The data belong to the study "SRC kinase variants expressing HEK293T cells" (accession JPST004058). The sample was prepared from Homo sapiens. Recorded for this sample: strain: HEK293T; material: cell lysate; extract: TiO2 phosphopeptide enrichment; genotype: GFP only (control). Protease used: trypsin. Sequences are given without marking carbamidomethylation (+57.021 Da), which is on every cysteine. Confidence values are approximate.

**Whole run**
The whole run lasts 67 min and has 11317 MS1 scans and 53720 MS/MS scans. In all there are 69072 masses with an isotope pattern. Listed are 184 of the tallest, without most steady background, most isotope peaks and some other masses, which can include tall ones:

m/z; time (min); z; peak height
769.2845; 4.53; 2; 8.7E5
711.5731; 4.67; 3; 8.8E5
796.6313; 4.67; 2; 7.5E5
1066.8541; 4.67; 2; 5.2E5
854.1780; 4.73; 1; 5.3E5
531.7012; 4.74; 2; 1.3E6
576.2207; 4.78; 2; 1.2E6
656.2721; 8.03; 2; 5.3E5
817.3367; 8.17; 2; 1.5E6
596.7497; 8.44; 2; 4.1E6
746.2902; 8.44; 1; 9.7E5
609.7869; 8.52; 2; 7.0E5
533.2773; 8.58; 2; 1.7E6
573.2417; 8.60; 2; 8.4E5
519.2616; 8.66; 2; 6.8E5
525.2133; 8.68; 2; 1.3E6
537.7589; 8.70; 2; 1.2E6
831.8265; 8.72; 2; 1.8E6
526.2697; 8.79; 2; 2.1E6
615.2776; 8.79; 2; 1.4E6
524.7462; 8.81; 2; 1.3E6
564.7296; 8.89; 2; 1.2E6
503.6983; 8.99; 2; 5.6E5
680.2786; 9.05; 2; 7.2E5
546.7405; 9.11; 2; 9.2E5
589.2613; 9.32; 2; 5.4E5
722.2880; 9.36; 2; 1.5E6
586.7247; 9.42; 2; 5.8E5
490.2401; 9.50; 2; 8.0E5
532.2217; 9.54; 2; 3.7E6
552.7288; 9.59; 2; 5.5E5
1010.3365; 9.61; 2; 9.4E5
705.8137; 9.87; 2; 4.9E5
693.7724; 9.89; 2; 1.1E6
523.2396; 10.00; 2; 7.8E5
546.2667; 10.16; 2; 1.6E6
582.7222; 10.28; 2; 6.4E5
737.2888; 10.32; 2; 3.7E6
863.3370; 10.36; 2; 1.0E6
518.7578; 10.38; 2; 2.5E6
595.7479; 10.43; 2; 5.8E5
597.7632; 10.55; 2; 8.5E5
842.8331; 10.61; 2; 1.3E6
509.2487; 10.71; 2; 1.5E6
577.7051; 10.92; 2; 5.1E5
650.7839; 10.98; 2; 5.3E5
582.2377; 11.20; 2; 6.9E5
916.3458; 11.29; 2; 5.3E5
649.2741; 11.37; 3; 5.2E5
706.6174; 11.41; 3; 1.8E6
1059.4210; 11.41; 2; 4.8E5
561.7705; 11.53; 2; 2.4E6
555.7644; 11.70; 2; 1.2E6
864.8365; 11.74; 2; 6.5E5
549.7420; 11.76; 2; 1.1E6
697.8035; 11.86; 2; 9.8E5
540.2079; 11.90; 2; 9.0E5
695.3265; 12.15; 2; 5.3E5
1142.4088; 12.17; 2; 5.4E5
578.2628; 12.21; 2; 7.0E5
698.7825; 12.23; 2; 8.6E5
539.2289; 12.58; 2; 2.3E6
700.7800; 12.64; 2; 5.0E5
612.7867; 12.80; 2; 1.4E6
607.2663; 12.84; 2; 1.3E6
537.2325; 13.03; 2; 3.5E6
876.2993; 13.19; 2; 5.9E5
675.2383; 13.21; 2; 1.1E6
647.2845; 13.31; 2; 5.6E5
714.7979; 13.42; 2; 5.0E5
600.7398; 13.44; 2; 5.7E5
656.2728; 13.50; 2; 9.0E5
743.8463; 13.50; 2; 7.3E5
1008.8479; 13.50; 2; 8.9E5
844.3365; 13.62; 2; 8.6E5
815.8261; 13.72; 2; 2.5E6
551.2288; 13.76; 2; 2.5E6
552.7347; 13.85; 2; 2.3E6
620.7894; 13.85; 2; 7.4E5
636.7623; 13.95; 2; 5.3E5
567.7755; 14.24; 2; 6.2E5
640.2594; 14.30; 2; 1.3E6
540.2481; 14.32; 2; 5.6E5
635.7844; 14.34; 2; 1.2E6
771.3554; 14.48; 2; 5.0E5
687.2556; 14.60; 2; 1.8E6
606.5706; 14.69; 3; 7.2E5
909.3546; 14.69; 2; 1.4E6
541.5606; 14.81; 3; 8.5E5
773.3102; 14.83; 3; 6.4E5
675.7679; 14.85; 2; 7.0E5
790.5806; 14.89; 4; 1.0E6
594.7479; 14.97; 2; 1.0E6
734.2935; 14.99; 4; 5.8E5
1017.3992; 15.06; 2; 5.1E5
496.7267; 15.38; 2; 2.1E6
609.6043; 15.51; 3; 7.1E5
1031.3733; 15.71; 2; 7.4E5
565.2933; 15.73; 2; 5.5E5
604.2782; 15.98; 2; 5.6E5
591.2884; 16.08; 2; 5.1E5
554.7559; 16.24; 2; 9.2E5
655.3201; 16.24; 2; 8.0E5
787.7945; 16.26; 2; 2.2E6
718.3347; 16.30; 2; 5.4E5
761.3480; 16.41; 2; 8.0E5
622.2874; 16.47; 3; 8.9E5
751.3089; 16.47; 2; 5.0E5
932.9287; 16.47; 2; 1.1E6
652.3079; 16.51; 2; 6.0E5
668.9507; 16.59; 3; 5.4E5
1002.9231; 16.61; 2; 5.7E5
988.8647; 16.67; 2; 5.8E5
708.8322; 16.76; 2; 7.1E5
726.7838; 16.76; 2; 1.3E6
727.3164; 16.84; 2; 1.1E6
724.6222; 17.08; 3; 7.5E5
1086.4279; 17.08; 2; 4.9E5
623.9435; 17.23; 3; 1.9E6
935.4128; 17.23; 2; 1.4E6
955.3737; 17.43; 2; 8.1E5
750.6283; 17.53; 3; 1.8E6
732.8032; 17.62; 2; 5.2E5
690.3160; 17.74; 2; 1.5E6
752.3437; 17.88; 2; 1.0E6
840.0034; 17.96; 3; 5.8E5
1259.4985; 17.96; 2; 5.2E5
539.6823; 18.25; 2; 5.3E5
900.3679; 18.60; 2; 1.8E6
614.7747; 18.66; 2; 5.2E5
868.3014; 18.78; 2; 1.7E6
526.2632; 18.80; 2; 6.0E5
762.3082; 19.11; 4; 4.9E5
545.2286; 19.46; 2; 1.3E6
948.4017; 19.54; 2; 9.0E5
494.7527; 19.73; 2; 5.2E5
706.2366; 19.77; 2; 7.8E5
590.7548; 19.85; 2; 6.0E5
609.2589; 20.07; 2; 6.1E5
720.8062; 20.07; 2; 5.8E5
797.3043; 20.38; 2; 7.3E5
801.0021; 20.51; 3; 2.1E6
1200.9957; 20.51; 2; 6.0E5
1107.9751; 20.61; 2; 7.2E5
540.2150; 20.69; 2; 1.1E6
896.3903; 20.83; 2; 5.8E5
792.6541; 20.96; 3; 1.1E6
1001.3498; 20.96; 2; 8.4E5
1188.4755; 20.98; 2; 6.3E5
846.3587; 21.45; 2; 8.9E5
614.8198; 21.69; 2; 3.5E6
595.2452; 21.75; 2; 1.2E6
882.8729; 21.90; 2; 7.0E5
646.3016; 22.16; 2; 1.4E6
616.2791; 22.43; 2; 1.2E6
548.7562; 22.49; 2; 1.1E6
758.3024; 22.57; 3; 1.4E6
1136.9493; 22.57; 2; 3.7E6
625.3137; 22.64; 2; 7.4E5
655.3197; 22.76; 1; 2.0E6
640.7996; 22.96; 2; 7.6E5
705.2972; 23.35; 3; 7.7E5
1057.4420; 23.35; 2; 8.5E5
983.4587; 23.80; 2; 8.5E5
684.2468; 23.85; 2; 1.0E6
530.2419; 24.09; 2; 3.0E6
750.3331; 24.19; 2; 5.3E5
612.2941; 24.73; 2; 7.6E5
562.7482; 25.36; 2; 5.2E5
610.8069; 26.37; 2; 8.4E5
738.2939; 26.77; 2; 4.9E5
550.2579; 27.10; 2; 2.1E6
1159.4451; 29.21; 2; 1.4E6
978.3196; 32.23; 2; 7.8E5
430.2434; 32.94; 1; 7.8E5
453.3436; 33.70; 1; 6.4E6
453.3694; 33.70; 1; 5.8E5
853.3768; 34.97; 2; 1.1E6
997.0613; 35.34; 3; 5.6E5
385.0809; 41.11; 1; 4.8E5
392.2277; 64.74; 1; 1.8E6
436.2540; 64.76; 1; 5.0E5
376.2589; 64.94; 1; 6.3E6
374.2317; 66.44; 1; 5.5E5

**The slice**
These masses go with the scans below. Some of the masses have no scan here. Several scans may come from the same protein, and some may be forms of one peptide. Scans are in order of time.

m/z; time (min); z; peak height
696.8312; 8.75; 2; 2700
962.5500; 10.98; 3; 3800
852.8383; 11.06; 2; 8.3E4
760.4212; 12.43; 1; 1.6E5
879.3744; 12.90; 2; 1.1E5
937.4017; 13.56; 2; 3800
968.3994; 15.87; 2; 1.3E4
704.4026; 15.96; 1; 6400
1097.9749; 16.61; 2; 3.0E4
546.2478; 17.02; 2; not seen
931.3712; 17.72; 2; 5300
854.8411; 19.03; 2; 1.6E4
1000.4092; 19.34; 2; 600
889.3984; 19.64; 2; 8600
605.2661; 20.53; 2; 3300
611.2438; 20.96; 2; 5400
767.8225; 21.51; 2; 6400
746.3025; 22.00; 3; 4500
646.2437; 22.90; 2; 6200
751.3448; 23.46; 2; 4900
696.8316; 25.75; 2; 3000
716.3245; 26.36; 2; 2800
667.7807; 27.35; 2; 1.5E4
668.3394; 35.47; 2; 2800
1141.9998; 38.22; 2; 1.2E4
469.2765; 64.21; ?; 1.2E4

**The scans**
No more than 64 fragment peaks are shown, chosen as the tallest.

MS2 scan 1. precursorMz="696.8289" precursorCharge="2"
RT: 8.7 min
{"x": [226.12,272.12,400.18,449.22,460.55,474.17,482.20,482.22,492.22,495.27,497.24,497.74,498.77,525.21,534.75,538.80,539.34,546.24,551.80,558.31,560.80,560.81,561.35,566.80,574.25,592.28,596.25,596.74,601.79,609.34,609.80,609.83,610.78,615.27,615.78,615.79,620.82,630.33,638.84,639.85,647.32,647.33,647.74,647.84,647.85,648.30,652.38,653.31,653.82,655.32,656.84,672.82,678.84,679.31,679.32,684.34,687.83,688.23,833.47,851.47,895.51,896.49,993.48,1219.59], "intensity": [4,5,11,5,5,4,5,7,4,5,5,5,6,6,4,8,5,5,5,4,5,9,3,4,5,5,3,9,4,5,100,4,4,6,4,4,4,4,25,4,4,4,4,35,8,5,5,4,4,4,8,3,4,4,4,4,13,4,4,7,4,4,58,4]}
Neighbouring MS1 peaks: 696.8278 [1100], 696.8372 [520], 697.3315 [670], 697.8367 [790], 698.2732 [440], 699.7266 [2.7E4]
What each peak is: [(226.12, "internal PQ"), (272.12, "b3"), (400.18, "b4"), (497.24, "b5"), (560.81, "y10-H3PO4(2+)"), (609.80, "y10(2+)"), (615.27, "b11-NH3(2+)"), (647.84, "precursor-H3PO4(2+)"), (653.31, "y11(2+)"), (653.82, "y11(2+) M+1"), (687.83, "precursor-H2O(2+)"), (895.51, "y8-H3PO4"), (993.48, "y8")]
Best candidate: SSPQPQQTS[Phospho]PKK
P(correct): 80%
Lower-ranked matches: SSPQPQQT[Phospho]SPKK 10%
From: Protein piccolo (PCLO, Q9Y6V0)

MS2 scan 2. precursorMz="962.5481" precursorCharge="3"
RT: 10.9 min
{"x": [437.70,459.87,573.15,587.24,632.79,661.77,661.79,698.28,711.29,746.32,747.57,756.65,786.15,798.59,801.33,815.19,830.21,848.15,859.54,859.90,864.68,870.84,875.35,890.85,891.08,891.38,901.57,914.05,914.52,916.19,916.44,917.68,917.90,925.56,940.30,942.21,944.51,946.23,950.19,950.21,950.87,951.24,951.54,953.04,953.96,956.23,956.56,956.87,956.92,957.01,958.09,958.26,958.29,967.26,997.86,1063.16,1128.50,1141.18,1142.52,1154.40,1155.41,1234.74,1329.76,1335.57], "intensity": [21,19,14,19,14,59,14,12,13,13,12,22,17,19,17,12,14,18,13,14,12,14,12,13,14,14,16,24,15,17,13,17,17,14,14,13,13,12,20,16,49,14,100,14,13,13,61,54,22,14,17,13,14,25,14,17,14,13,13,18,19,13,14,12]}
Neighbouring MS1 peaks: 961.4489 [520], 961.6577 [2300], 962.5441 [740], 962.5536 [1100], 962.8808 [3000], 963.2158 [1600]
What each peak is: no ion series assigned
Best candidate: unidentified

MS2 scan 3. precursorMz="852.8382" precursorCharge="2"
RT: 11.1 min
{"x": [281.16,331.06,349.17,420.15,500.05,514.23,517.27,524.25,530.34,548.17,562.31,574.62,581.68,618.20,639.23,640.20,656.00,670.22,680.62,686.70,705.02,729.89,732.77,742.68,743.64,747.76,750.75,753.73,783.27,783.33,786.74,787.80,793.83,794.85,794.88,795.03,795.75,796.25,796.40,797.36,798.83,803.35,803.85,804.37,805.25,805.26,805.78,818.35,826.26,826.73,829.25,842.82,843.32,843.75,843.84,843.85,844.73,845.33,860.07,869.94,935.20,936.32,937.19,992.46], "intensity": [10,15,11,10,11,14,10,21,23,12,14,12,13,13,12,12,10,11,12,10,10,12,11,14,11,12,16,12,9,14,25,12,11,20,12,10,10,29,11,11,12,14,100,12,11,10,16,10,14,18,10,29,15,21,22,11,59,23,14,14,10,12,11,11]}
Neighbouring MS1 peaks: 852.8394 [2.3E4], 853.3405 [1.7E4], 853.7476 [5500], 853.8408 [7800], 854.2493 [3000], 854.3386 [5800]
What each peak is: [(517.27, "y5"), (524.25, "b5"), (803.85, "precursor-H3PO4(2+)"), (843.84, "precursor-H2O(2+)")]
Best candidate: HEVSASTQS[Phospho]T[Phospho]PASSR
P(correct): 15%
Lower-ranked matches: HEVSAS[Phospho]TQST[Phospho]PASSR 10%; HEVSAS[Phospho]TQS[Phospho]TPASSR 10%; HEVSAST[Phospho]QST[Phospho]PASSR 5%; anything else 60%
From: Spectrin beta chain, non-erythrocytic 1 (SPTBN1, Q01082), if the peptide is right

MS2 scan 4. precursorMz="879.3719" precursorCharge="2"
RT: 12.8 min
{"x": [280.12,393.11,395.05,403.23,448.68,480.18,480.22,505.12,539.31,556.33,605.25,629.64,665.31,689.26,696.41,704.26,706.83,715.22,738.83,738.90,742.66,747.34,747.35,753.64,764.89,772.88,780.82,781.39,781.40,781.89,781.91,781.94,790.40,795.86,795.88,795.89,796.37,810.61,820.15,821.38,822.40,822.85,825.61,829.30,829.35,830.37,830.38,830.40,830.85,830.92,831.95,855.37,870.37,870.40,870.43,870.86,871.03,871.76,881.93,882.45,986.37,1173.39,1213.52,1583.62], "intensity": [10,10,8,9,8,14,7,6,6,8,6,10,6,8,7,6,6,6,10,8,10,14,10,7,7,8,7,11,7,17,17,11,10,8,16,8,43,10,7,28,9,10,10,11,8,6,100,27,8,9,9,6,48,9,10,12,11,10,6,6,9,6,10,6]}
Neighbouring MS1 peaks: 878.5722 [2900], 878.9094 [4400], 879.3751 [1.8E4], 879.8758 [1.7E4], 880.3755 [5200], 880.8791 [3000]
What each peak is: no ion series assigned
Best candidate: not identified

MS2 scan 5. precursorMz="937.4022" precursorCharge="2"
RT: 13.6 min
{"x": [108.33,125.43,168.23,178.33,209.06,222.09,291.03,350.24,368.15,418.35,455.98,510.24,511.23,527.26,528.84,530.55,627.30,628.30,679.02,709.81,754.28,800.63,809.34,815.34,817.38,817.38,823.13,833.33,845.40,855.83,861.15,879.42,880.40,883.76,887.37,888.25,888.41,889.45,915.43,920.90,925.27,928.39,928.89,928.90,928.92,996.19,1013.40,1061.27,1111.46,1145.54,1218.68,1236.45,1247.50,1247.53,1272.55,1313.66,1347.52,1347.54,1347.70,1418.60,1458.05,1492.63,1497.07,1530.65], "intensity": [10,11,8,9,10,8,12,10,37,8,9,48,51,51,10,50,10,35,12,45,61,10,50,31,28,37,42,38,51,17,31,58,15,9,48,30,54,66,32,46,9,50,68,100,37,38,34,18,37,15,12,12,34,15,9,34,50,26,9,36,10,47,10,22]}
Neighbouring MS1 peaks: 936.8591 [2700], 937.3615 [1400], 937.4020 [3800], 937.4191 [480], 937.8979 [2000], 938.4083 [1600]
What each peak is: [(368.15, "b3-NH3"), (510.24, "b5-NH3"), (527.26, "b5"), (628.30, "b6"), (809.34, "y15(2+)"), (845.40, "y8-H3PO4"), (888.41, "precursor-H3PO4(2+)"), (928.39, "precursor-H2O(2+)"), (928.89, "precursor-NH3(2+)"), (1013.40, "y9-NH3"), (1347.54, "y12"), (1418.60, "y13")]
Best candidate: QQQAATSESSQSEAS[Phospho]VR
P(correct): 45%
Lower-ranked matches: QQQAATSESSQS[Phospho]EASVR 20%; QQQAATSESS[Phospho]QSEASVR 15%; anything else 20%
From: E3 ubiquitin-protein ligase HUWE1 (HUWE1, Q7Z6Z7), if the peptide is right

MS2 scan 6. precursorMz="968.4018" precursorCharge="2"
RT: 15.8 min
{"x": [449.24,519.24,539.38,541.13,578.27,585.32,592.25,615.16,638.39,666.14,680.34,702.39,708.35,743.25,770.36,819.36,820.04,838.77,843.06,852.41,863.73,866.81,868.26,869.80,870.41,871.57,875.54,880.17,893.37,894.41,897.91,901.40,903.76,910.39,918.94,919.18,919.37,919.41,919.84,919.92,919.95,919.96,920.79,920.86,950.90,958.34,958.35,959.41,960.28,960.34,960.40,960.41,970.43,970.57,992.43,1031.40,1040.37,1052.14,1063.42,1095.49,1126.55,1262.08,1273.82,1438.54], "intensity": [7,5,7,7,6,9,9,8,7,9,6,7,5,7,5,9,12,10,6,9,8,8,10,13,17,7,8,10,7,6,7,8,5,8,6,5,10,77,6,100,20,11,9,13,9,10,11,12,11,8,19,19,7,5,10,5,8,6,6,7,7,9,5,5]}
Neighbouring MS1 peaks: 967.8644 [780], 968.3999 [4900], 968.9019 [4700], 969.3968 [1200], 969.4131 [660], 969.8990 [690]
What each peak is: [(449.24, "y4"), (578.27, "y5"), (708.35, "b6"), (819.36, "y14-H3PO4(2+)"), (919.41, "precursor-H3PO4(2+)"), (919.92, "precursor-H3PO4(2+) M+1"), (960.41, "y8"), (1063.42, "b9"), (1438.54, "y12-NH3")]
Best candidate: LSS[Phospho]LRAS[Phospho]TSKS[Phospho]ESSQK
P(correct): 15%
Lower-ranked matches: LSS[Phospho]LRAST[Phospho]SKS[Phospho]ESSQK 10%; LSS[Phospho]LRASTS[Phospho]KS[Phospho]ESSQK 10%; anything else 65%
From: Small ribosomal subunit protein eS6 (RPS6, P62753), if the peptide is right

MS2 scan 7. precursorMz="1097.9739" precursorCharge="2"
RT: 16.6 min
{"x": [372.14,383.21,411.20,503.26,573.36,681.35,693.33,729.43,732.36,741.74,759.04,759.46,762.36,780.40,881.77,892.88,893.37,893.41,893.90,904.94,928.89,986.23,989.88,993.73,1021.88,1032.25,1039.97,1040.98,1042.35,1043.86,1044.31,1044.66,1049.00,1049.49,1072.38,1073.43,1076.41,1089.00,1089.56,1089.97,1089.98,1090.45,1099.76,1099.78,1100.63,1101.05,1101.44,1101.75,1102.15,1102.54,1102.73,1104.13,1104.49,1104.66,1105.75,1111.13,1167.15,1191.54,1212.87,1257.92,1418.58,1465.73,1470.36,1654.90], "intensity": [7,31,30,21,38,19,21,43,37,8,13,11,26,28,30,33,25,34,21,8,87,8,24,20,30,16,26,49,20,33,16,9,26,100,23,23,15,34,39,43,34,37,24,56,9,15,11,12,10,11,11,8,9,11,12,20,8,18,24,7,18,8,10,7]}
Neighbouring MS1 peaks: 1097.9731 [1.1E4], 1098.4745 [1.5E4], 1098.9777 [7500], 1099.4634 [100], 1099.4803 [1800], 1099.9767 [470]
What each peak is: [(383.21, "a6"), (411.20, "b6"), (503.26, "y5"), (693.33, "b10"), (762.36, "b11-H2O"), (892.88, "y20(2+)"), (1049.00, "precursor-H3PO4(2+)"), (1073.43, "y11"), (1191.54, "b16-H2O")]
Best candidate: GGPGAAPGGASPASSSSAASS[Phospho]PSSGR
P(correct): 40%
Lower-ranked matches: GGPGAAPGGASPASSSSAAS[Phospho]SPSSGR 15%; anything else 45%
From: Krueppel-like factor 16 (KLF16, Q9BXK1), if the peptide is right

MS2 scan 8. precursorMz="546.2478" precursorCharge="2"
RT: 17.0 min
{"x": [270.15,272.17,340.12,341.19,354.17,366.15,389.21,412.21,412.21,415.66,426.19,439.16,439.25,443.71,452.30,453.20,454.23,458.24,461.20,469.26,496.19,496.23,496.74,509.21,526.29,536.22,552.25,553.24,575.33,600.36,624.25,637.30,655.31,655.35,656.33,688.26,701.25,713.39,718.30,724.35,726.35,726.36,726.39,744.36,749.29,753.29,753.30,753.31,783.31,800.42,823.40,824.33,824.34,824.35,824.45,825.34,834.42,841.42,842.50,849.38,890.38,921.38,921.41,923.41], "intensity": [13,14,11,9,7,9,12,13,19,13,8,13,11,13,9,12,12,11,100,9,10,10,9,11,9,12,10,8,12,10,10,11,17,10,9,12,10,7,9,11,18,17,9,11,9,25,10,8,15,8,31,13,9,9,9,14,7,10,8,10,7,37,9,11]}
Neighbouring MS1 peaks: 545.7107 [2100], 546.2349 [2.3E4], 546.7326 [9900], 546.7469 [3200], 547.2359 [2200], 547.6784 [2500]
What each peak is: [(272.17, "y2"), (341.19, "y3-H3PO4"), (412.21, "y8-H3PO4(2+)"), (439.16, "y3"), (461.20, "y8(2+)"), (496.19, "y4"), (624.25, "y5"), (655.31, "y6-H3PO4"), (726.35, "y7-H3PO4"), (753.29, "y6"), (823.40, "y8-H3PO4"), (824.33, "y7"), (921.38, "y8")]
Best candidate: GLPAEQGS[Phospho]PR
P(correct): 99%
From: Spectrin beta chain, non-erythrocytic 1 (SPTBN1, Q01082)

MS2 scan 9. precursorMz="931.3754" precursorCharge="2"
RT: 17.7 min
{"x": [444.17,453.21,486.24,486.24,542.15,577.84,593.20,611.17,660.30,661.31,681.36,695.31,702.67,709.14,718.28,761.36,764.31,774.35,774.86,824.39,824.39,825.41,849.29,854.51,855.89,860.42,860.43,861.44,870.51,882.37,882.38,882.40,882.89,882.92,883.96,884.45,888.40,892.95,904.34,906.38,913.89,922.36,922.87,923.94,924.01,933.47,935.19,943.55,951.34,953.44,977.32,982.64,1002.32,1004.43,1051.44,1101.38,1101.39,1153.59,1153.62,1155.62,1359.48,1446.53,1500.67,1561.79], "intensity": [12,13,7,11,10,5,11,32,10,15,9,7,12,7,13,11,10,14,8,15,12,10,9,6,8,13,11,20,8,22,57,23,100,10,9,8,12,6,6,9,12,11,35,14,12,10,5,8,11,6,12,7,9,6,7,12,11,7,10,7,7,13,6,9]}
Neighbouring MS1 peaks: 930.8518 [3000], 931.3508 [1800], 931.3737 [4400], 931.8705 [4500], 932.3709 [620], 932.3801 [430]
What each peak is: [(444.17, "b5-H3PO4"), (486.24, "y4"), (542.15, "b5"), (611.17, "b6-H3PO4"), (660.30, "y6"), (695.31, "y13-H3PO4(2+)"), (709.14, "b6"), (761.36, "y7"), (774.35, "y15-H3PO4(2+)"), (860.42, "y8"), (882.38, "precursor-H3PO4(2+)"), (882.89, "precursor-H3PO4(2+) M+1"), (904.34, "b9-H3PO4"), (922.36, "precursor-H2O(2+)"), (1002.32, "b9"), (1101.39, "b10"), (1153.59, "y11")]
Best candidate: SEASS[Phospho]S[Phospho]PPVVTSSSHSR
P(correct): 90%
Lower-ranked matches: SEAS[Phospho]SS[Phospho]PPVVTSSSHSR 5%
From: Transcription factor SOX-2 (SOX2, P48431)

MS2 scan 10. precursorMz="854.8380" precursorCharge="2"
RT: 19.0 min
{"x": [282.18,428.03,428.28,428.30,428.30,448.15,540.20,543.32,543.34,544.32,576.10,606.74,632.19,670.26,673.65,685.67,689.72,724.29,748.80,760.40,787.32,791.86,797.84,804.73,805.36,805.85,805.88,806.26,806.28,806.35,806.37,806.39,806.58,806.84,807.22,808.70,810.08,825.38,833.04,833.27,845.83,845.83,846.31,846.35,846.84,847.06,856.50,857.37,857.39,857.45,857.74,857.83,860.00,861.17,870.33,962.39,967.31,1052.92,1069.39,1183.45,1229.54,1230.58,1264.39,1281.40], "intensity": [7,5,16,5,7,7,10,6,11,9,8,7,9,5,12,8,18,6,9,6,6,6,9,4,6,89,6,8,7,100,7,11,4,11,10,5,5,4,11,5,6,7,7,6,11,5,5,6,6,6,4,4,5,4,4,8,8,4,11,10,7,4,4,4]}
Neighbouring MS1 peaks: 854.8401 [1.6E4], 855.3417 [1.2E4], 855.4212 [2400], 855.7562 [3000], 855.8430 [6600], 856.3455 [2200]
What each peak is: [(282.18, "internal PLA"), (428.28, "y4"), (540.20, "b5"), (543.32, "y5"), (632.19, "b11-H2O(2+)"), (689.72, "b12(2+)"), (805.85, "precursor-H3PO4(2+)"), (845.83, "precursor-H2O(2+)"), (846.31, "precursor-NH3(2+)"), (870.33, "b8"), (1229.54, "y12-H3PO4"), (1281.40, "b11")]
Best candidate: HEDGTQSDS[Phospho]EDPLAK
P(correct): 60%
Lower-ranked matches: HEDGTQS[Phospho]DSEDPLAK 25%; HEDGT[Phospho]QSDSEDPLAK 5%
From: Centrosomal protein of 170 kDa protein B (CEP170B, Q9Y4F5)

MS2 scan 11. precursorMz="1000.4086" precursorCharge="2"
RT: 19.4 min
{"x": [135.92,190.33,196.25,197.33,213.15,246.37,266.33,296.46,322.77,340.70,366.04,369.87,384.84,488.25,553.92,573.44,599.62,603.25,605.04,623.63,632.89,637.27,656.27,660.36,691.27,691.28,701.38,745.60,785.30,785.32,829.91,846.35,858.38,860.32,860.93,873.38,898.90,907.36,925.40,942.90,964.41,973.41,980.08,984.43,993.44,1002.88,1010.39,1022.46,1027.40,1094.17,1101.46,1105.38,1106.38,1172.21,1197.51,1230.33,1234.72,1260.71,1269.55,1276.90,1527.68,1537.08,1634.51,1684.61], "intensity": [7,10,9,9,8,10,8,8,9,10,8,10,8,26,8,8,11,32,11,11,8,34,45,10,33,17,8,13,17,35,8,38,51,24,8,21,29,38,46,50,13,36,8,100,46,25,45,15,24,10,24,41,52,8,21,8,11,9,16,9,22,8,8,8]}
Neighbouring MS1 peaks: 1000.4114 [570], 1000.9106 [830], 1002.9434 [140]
What each peak is: [(656.27, "y6"), (785.30, "y7"), (858.38, "y16-H3PO4(2+)"), (907.36, "y16(2+)"), (973.41, "b9"), (1010.39, "y9-NH3"), (1027.40, "y9"), (1101.46, "b10"), (1197.51, "b11-H2O")]
Best candidate: SVGDDEELQQNESGTS[Phospho]PK
P(correct): 80%
Lower-ranked matches: SVGDDEELQQNESGT[Phospho]SPK 10%
From: Zinc finger protein 40 (HIVEP1, P15822)

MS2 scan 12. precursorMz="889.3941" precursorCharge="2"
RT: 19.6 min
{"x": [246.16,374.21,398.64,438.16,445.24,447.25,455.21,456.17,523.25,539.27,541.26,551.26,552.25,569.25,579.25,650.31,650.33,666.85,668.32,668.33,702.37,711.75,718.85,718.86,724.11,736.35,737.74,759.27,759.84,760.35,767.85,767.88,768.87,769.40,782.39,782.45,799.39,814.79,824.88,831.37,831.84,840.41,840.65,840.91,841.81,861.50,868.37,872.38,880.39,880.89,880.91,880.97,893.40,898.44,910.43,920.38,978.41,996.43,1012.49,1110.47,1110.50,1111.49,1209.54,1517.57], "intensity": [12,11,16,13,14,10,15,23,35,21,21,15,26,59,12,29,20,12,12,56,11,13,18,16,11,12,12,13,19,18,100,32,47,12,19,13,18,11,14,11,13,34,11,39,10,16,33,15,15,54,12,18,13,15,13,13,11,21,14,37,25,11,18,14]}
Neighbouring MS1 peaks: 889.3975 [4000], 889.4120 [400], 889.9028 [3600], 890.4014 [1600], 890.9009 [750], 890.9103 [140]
What each peak is: [(246.16, "y2"), (374.21, "y3"), (438.16, "b4-H2O"), (445.24, "y4"), (456.17, "b4"), (541.26, "a5"), (551.26, "b5-H2O"), (569.25, "b5"), (650.31, "b6-H2O"), (668.32, "b6"), (718.86, "y13-H3PO4(2+)"), (767.85, "y13(2+)"), (824.88, "y14(2+)"), (840.41, "precursor-H3PO4(2+)"), (868.37, "y7"), (880.39, "precursor-H2O(2+)"), (880.89, "precursor-NH3(2+)"), (893.40, "b8-NH3"), (898.44, "y8-H3PO4"), (910.43, "b8"), (978.41, "y8-H2O"), (996.43, "y8"), (1012.49, "y9-H3PO4"), (1110.47, "y9"), (1209.54, "y10")]
Best candidate: ENPDIVNQS[Phospho]QQAQAR
P(correct): 99%
From: E3 ubiquitin-protein ligase ARIH2 (ARIH2, O95376)

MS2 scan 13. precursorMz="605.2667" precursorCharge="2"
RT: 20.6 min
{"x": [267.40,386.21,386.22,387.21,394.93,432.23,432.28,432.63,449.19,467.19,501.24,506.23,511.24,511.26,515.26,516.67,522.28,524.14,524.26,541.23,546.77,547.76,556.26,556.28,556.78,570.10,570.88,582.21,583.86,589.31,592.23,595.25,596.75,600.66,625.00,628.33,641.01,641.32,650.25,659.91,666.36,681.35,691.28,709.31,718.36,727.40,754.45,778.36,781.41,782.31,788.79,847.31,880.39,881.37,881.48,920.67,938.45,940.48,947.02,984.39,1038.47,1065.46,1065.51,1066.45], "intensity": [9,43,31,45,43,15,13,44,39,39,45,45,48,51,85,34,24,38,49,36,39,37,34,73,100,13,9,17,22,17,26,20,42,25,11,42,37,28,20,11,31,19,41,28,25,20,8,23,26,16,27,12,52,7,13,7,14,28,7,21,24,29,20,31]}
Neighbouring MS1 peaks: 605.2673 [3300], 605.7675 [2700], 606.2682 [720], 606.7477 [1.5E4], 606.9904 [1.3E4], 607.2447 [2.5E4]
What each peak is: [(386.21, "y4"), (515.26, "y5"), (556.28, "precursor-H3PO4(2+)"), (556.78, "precursor-H3PO4(2+) M+1"), (596.75, "precursor-NH3(2+)"), (628.33, "y6"), (727.40, "y7"), (880.39, "b10-H3PO4"), (940.48, "y10-H3PO4"), (1038.47, "y10")]
Best candidate: GNSGS[Phospho]VLEGPGR
P(correct): 65%
Lower-ranked matches: GNS[Phospho]GSVLEGPGR 25%
From: Homeodomain-interacting protein kinase 1 (HIPK1, Q86Z02)

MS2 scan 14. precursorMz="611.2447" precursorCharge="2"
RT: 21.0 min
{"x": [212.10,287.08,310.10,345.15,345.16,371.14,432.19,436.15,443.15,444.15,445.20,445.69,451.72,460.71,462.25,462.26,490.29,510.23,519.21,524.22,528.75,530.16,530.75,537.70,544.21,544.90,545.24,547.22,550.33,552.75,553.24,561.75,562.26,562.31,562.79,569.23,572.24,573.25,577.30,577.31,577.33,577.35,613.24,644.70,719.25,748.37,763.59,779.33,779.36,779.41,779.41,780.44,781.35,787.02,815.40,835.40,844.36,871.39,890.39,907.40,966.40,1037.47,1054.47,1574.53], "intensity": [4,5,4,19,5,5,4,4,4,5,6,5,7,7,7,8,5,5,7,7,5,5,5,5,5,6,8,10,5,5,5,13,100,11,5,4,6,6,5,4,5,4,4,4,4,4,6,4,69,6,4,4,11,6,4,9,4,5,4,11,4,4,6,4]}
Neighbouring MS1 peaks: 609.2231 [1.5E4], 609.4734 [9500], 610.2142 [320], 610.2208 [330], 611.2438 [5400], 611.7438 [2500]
What each peak is: [(287.08, "a2"), (345.16, "b3-H3PO4"), (432.19, "b4-H3PO4"), (445.20, "y8-H2O(2+)"), (445.69, "y8-NH3(2+)"), (462.26, "y4"), (530.16, "b4"), (547.22, "b5-H3PO4"), (562.26, "precursor-H3PO4(2+)"), (577.30, "y5"), (779.36, "y7"), (890.39, "y8-NH3"), (907.40, "y8"), (1037.47, "y9-NH3"), (1054.47, "y9")]
Best candidate: S[Phospho]FQSDDSSLR
P(correct): 99%
From: Mis18-binding protein 1 (MIS18BP1, Q6P0N0)

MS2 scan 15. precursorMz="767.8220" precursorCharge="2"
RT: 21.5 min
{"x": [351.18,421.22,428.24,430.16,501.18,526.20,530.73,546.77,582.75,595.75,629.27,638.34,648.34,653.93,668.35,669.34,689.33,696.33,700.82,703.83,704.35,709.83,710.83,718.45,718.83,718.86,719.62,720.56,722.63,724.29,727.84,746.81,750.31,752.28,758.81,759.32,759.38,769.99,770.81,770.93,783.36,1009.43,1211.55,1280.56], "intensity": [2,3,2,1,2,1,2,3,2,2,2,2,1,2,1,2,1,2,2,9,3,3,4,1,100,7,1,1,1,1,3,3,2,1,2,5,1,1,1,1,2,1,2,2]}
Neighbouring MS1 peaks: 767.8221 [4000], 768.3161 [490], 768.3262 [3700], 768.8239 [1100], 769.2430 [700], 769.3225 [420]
What each peak is: [(421.22, "internal YTR"), (526.20, "y4"), (530.73, "y8(2+)"), (718.83, "precursor-H3PO4(2+)"), (724.29, "a6"), (752.28, "b6"), (758.81, "precursor-H2O(2+)"), (783.36, "y6"), (1009.43, "b8")]
Best candidate: [Gln->pyro-Glu]-QYAENYTRPSS[Phospho]R
P(correct): 45%
Lower-ranked matches: [Gln->pyro-Glu]-QYAENYTRPS[Phospho]SR 45%
From: Leucine-rich repeat flightless-interacting protein 2 (LRRFIP2, Q9Y608)

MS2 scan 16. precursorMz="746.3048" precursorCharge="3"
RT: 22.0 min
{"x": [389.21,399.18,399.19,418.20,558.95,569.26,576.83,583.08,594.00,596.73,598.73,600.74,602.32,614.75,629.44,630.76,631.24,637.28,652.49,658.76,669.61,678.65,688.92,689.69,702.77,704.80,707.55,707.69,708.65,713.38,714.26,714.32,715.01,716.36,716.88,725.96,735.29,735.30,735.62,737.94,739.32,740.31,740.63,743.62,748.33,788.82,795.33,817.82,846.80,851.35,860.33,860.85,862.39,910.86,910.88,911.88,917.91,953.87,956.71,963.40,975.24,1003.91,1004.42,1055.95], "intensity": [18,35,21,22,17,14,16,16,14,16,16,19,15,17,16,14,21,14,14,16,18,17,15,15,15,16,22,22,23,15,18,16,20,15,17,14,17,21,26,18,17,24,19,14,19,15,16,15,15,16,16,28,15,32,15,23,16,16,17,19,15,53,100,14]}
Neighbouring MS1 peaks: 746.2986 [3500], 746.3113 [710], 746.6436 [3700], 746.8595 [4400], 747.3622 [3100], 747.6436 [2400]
What each peak is: [(399.18, "b4-H2O"), (630.76, "y11(2+)"), (669.61, "y19(3+)"), (739.32, "y14-H3PO4(2+)"), (740.31, "precursor-H2O(3+)"), (740.63, "precursor-NH3(3+)"), (851.35, "y16-H2O(2+)"), (860.33, "y16(2+)"), (910.86, "y17(2+)"), (953.87, "b18(2+)"), (1003.91, "y19(2+)"), (1004.42, "y19(2+) M+1")]
Best candidate: TESVTSGPMSPEGS[Phospho]PSKS[Phospho]PSK
P(correct): 30%
Lower-ranked matches: TESVTSGPMSPEGSPS[Phospho]KS[Phospho]PSK 15%; TESVTSGPMSPEGS[Phospho]PS[Phospho]KSPSK 15%; TESVTSGPMSPEGSPSKS[Phospho]PS[Phospho]K 10%; anything else 30%
From: Beta-adducin (ADD2, P35612), if the peptide is right

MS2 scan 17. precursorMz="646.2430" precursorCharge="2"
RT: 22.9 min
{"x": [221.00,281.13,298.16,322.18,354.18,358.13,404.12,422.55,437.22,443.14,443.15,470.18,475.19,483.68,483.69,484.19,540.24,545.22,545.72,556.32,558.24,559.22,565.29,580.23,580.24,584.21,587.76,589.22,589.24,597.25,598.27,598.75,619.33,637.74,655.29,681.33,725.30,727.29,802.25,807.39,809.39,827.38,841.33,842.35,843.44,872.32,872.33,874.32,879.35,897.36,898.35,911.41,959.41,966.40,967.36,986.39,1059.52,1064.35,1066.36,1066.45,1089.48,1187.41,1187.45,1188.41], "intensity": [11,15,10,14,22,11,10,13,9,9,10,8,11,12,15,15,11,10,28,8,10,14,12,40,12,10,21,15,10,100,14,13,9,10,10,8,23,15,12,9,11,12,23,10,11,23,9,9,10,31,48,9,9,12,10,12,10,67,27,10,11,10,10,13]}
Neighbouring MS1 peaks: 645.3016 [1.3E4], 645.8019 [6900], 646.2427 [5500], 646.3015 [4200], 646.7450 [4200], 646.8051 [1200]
What each peak is: [(322.18, "y2"), (354.18, "b4-H3PO4"), (404.12, "internal DCQ"), (437.22, "y3"), (483.69, "y8-H3PO4(2+)"), (540.24, "y9-H3PO4(2+)"), (589.22, "y9(2+)"), (597.25, "precursor-H3PO4(2+)"), (725.30, "y5"), (872.32, "b8-H3PO4"), (879.35, "y7-H2O"), (897.36, "y7"), (1064.35, "y8")]
Best candidate: NLS[Phospho]GDCQDFR
P(correct): 99%
From: Microtubule-actin cross-linking factor 1, isoforms 6/7 (MACF1, O94854)

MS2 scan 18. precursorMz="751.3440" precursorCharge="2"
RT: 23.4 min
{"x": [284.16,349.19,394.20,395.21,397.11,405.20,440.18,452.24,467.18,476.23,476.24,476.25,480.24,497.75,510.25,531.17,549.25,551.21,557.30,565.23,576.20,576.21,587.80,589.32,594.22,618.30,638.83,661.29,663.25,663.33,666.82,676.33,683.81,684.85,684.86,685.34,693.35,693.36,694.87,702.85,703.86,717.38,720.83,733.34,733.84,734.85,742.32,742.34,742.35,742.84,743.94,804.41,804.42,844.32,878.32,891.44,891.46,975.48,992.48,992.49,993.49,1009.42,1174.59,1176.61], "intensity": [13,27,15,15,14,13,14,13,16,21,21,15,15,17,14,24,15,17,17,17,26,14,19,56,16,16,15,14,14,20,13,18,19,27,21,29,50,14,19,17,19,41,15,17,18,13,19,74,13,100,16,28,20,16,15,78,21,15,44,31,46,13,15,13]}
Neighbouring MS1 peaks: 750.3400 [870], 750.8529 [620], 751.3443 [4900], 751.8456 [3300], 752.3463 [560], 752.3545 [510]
What each peak is: [(394.20, "y7-NH3(2+)"), (397.11, "b3"), (405.20, "y3"), (476.23, "y4"), (587.80, "y11-H3PO4(2+)"), (589.32, "y5"), (594.22, "b5-NH3"), (717.38, "y6"), (742.34, "precursor-H2O(2+)"), (742.84, "precursor-NH3(2+)"), (804.41, "y7"), (891.44, "y8"), (992.49, "y9"), (1009.42, "b9-NH3"), (1174.59, "y11-H3PO4")]
Best candidate: QTS[Phospho]LTSSQLAEEK
P(correct): 95%
From: Angiomotin-like protein 1 (AMOTL1, Q8IY63)

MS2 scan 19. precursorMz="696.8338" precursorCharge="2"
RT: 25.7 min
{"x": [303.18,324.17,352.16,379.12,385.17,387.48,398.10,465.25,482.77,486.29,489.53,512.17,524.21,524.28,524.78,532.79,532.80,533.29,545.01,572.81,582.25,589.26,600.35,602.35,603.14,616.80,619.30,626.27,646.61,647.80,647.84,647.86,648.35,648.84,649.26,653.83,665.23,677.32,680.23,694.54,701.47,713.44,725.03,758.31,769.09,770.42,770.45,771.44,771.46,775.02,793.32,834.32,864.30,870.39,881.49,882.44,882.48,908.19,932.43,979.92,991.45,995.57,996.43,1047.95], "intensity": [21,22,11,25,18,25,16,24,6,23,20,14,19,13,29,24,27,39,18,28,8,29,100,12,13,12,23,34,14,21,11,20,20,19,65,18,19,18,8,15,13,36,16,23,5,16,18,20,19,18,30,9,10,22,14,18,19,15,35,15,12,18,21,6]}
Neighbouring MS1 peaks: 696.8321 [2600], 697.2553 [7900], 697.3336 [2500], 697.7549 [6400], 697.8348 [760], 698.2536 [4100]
What each peak is: [(303.18, "y2"), (398.10, "b3"), (532.79, "y10-H3PO4(2+)"), (582.25, "b6-H3PO4"), (600.35, "y5"), (647.84, "precursor-H3PO4(2+)"), (680.23, "b6"), (713.44, "y6"), (770.45, "y7"), (793.32, "b7"), (881.49, "y8-NH3"), (995.57, "y9")]
Best candidate: TES[Phospho]PQGLPTVQR
P(correct): 95%
From: Zinc finger protein 40 (HIVEP1, P15822)

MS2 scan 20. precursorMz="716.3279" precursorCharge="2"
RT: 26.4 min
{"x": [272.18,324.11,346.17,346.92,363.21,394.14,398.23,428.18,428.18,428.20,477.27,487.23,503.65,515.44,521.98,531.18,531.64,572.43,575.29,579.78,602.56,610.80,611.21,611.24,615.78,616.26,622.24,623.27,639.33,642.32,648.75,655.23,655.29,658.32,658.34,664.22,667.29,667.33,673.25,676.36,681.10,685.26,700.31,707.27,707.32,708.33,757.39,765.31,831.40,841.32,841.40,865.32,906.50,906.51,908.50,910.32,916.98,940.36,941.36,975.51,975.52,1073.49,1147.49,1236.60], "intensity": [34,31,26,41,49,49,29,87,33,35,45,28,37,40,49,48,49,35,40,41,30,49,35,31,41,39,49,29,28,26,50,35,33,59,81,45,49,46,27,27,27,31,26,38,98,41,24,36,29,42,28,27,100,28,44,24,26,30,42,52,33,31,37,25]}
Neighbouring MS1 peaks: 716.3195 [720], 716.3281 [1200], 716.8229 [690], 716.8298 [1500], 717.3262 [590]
What each peak is: [(428.18, "b5-H3PO4"), (575.29, "y11-H3PO4(2+)"), (615.78, "y11-NH3(2+)"), (639.33, "y5"), (667.33, "precursor-H3PO4(2+)"), (707.32, "precursor-H2O(2+)"), (906.50, "y8"), (975.52, "y9-H3PO4"), (1073.49, "y9"), (1236.60, "y12-H3PO4")]
Best candidate: PSSSS[Phospho]PVAYVETK
P(correct): 85%
Lower-ranked matches: anything else 15%
From: Ubiquitin carboxyl-terminal hydrolase 10 (USP10, Q14694)

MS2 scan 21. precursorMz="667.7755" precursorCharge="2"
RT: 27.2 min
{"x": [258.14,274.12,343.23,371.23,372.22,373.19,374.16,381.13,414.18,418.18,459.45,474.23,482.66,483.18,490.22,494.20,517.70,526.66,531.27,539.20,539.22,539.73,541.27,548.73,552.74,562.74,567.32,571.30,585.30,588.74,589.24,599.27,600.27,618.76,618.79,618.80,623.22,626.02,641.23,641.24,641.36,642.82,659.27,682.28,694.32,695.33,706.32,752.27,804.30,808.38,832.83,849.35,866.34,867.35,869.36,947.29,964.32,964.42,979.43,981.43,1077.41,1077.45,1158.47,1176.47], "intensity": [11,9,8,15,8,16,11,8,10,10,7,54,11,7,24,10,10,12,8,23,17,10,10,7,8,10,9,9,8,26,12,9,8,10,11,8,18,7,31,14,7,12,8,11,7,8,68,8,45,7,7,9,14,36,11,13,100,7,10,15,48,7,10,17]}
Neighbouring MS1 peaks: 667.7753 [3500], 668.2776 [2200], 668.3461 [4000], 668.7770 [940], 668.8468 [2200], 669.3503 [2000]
What each peak is: [(258.14, "b3"), (343.23, "a4"), (371.23, "b4"), (373.19, "internal VLC"), (474.23, "y4"), (482.66, "y7(2+)"), (490.22, "y8-H3PO4(2+)"), (539.20, "y8(2+)"), (588.74, "y9(2+)"), (618.79, "precursor-H3PO4(2+)"), (623.22, "y5-H2O"), (641.23, "y5"), (659.27, "precursor-NH3(2+)"), (694.32, "b6"), (706.32, "y6-H3PO4"), (804.30, "y6"), (866.34, "y7-H3PO4"), (947.29, "y7-NH3"), (964.32, "y7"), (979.43, "y8-H3PO4"), (1077.41, "y8"), (1158.47, "y9-H2O"), (1176.47, "y9")]
Best candidate: SAVLCYS[Phospho]PSDR
P(correct): 98%
From: Ankyrin repeat and LEM domain-containing protein 2 (ANKLE2, Q86XL3)

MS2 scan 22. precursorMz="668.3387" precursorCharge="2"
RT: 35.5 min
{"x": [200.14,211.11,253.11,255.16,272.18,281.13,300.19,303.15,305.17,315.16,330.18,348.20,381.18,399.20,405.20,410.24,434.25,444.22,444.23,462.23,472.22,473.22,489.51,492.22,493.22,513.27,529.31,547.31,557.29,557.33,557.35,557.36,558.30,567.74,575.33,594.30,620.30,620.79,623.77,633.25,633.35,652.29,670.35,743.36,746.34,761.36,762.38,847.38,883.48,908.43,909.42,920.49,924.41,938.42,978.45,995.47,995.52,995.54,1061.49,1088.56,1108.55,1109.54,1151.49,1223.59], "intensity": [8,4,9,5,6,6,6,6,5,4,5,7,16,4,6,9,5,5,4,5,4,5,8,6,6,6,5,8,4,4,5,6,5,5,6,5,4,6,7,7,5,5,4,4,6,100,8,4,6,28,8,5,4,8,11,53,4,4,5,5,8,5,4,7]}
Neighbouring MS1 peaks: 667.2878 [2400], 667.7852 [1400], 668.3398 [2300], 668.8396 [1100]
What each peak is: [(200.14, "a2"), (211.11, "b2-NH3"), (381.18, "y7(2+)"), (410.24, "b4-H2O"), (492.22, "y4"), (558.30, "b5-NH3"), (575.33, "b5"), (743.36, "y7-H2O"), (761.36, "y7"), (883.48, "b9-H2O"), (908.43, "y8"), (995.47, "y9"), (1061.49, "b10"), (1108.55, "y10")]
Best candidate: LNISFPATGCQK
P(correct): 99%
From: Small ribosomal subunit protein eS6 (RPS6, P62753)

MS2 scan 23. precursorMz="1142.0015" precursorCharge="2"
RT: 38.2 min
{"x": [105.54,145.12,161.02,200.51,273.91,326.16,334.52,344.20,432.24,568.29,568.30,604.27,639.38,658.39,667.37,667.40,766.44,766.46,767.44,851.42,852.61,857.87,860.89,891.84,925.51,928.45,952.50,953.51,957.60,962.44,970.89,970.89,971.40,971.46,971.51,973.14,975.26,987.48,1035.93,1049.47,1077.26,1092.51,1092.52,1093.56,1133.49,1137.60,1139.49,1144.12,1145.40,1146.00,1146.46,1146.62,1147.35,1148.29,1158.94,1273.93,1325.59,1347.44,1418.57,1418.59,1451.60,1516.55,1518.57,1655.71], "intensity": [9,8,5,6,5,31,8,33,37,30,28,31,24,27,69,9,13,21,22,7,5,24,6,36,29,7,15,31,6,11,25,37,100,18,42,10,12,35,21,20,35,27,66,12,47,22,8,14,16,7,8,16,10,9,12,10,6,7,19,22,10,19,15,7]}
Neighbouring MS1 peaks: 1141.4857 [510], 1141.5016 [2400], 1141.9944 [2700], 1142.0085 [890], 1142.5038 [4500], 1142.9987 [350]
What each peak is: no ion series assigned
Best candidate: unidentified

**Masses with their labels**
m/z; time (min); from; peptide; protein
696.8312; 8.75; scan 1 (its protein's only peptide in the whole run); SSPQPQQTS[Phospho]PKK (site uncertain); PCLO (rests on one peptide)
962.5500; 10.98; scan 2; unlabelled; -
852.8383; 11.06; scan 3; HEVSASTQS[Phospho]T[Phospho]PASSR (only a guess); SPTBN1, if the peptide is right
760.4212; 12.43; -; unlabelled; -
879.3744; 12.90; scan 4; unlabelled; -
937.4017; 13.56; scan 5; QQQAATSESSQSEAS[Phospho]VR (only a guess); HUWE1, if the peptide is right
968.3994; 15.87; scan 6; LSS[Phospho]LRAS[Phospho]TSKS[Phospho]ESSQK (only a guess); RPS6, if the peptide is right
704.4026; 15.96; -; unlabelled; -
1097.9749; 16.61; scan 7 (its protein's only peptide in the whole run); GGPGAAPGGASPASSSSAASS[Phospho]PSSGR (only a guess); KLF16, if the peptide is right (rests on one peptide)
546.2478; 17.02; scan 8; GLPAEQGS[Phospho]PR; SPTBN1
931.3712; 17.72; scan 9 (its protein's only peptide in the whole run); SEASS[Phospho]S[Phospho]PPVVTSSSHSR (site uncertain); SOX2 (rests on one peptide)
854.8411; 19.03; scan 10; HEDGTQSDS[Phospho]EDPLAK (site uncertain); CEP170B
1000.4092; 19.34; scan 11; SVGDDEELQQNESGTS[Phospho]PK (site uncertain); HIVEP1
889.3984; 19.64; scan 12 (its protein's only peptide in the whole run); ENPDIVNQS[Phospho]QQAQAR; ARIH2 (rests on one peptide)
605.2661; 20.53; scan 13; GNSGS[Phospho]VLEGPGR (site uncertain); HIPK1
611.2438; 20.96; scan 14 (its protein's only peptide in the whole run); S[Phospho]FQSDDSSLR; MIS18BP1 (rests on one peptide)
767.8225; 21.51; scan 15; [Gln->pyro-Glu]-QYAENYTRPSS[Phospho]R (site uncertain); LRRFIP2
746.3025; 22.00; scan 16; TESVTSGPMSPEGS[Phospho]PSKS[Phospho]PSK (only a guess); ADD2, if the peptide is right
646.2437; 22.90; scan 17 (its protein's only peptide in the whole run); NLS[Phospho]GDCQDFR; MACF1 (rests on one peptide)
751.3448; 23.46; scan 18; QTS[Phospho]LTSSQLAEEK; AMOTL1
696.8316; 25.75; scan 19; TES[Phospho]PQGLPTVQR; HIVEP1
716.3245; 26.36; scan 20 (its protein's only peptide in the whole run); PSSSS[Phospho]PVAYVETK; USP10 (rests on one peptide)
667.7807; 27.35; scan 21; SAVLCYS[Phospho]PSDR; ANKLE2
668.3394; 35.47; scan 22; LNISFPATGCQK; RPS6
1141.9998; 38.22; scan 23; unlabelled; -
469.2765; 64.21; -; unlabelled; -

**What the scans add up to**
- Scans 11 and 19: 2 peptides of Zinc finger protein 40 (HIVEP1, P15822). These scans cover residues 1036-1053 and 2597-2608 of its 2718 residues.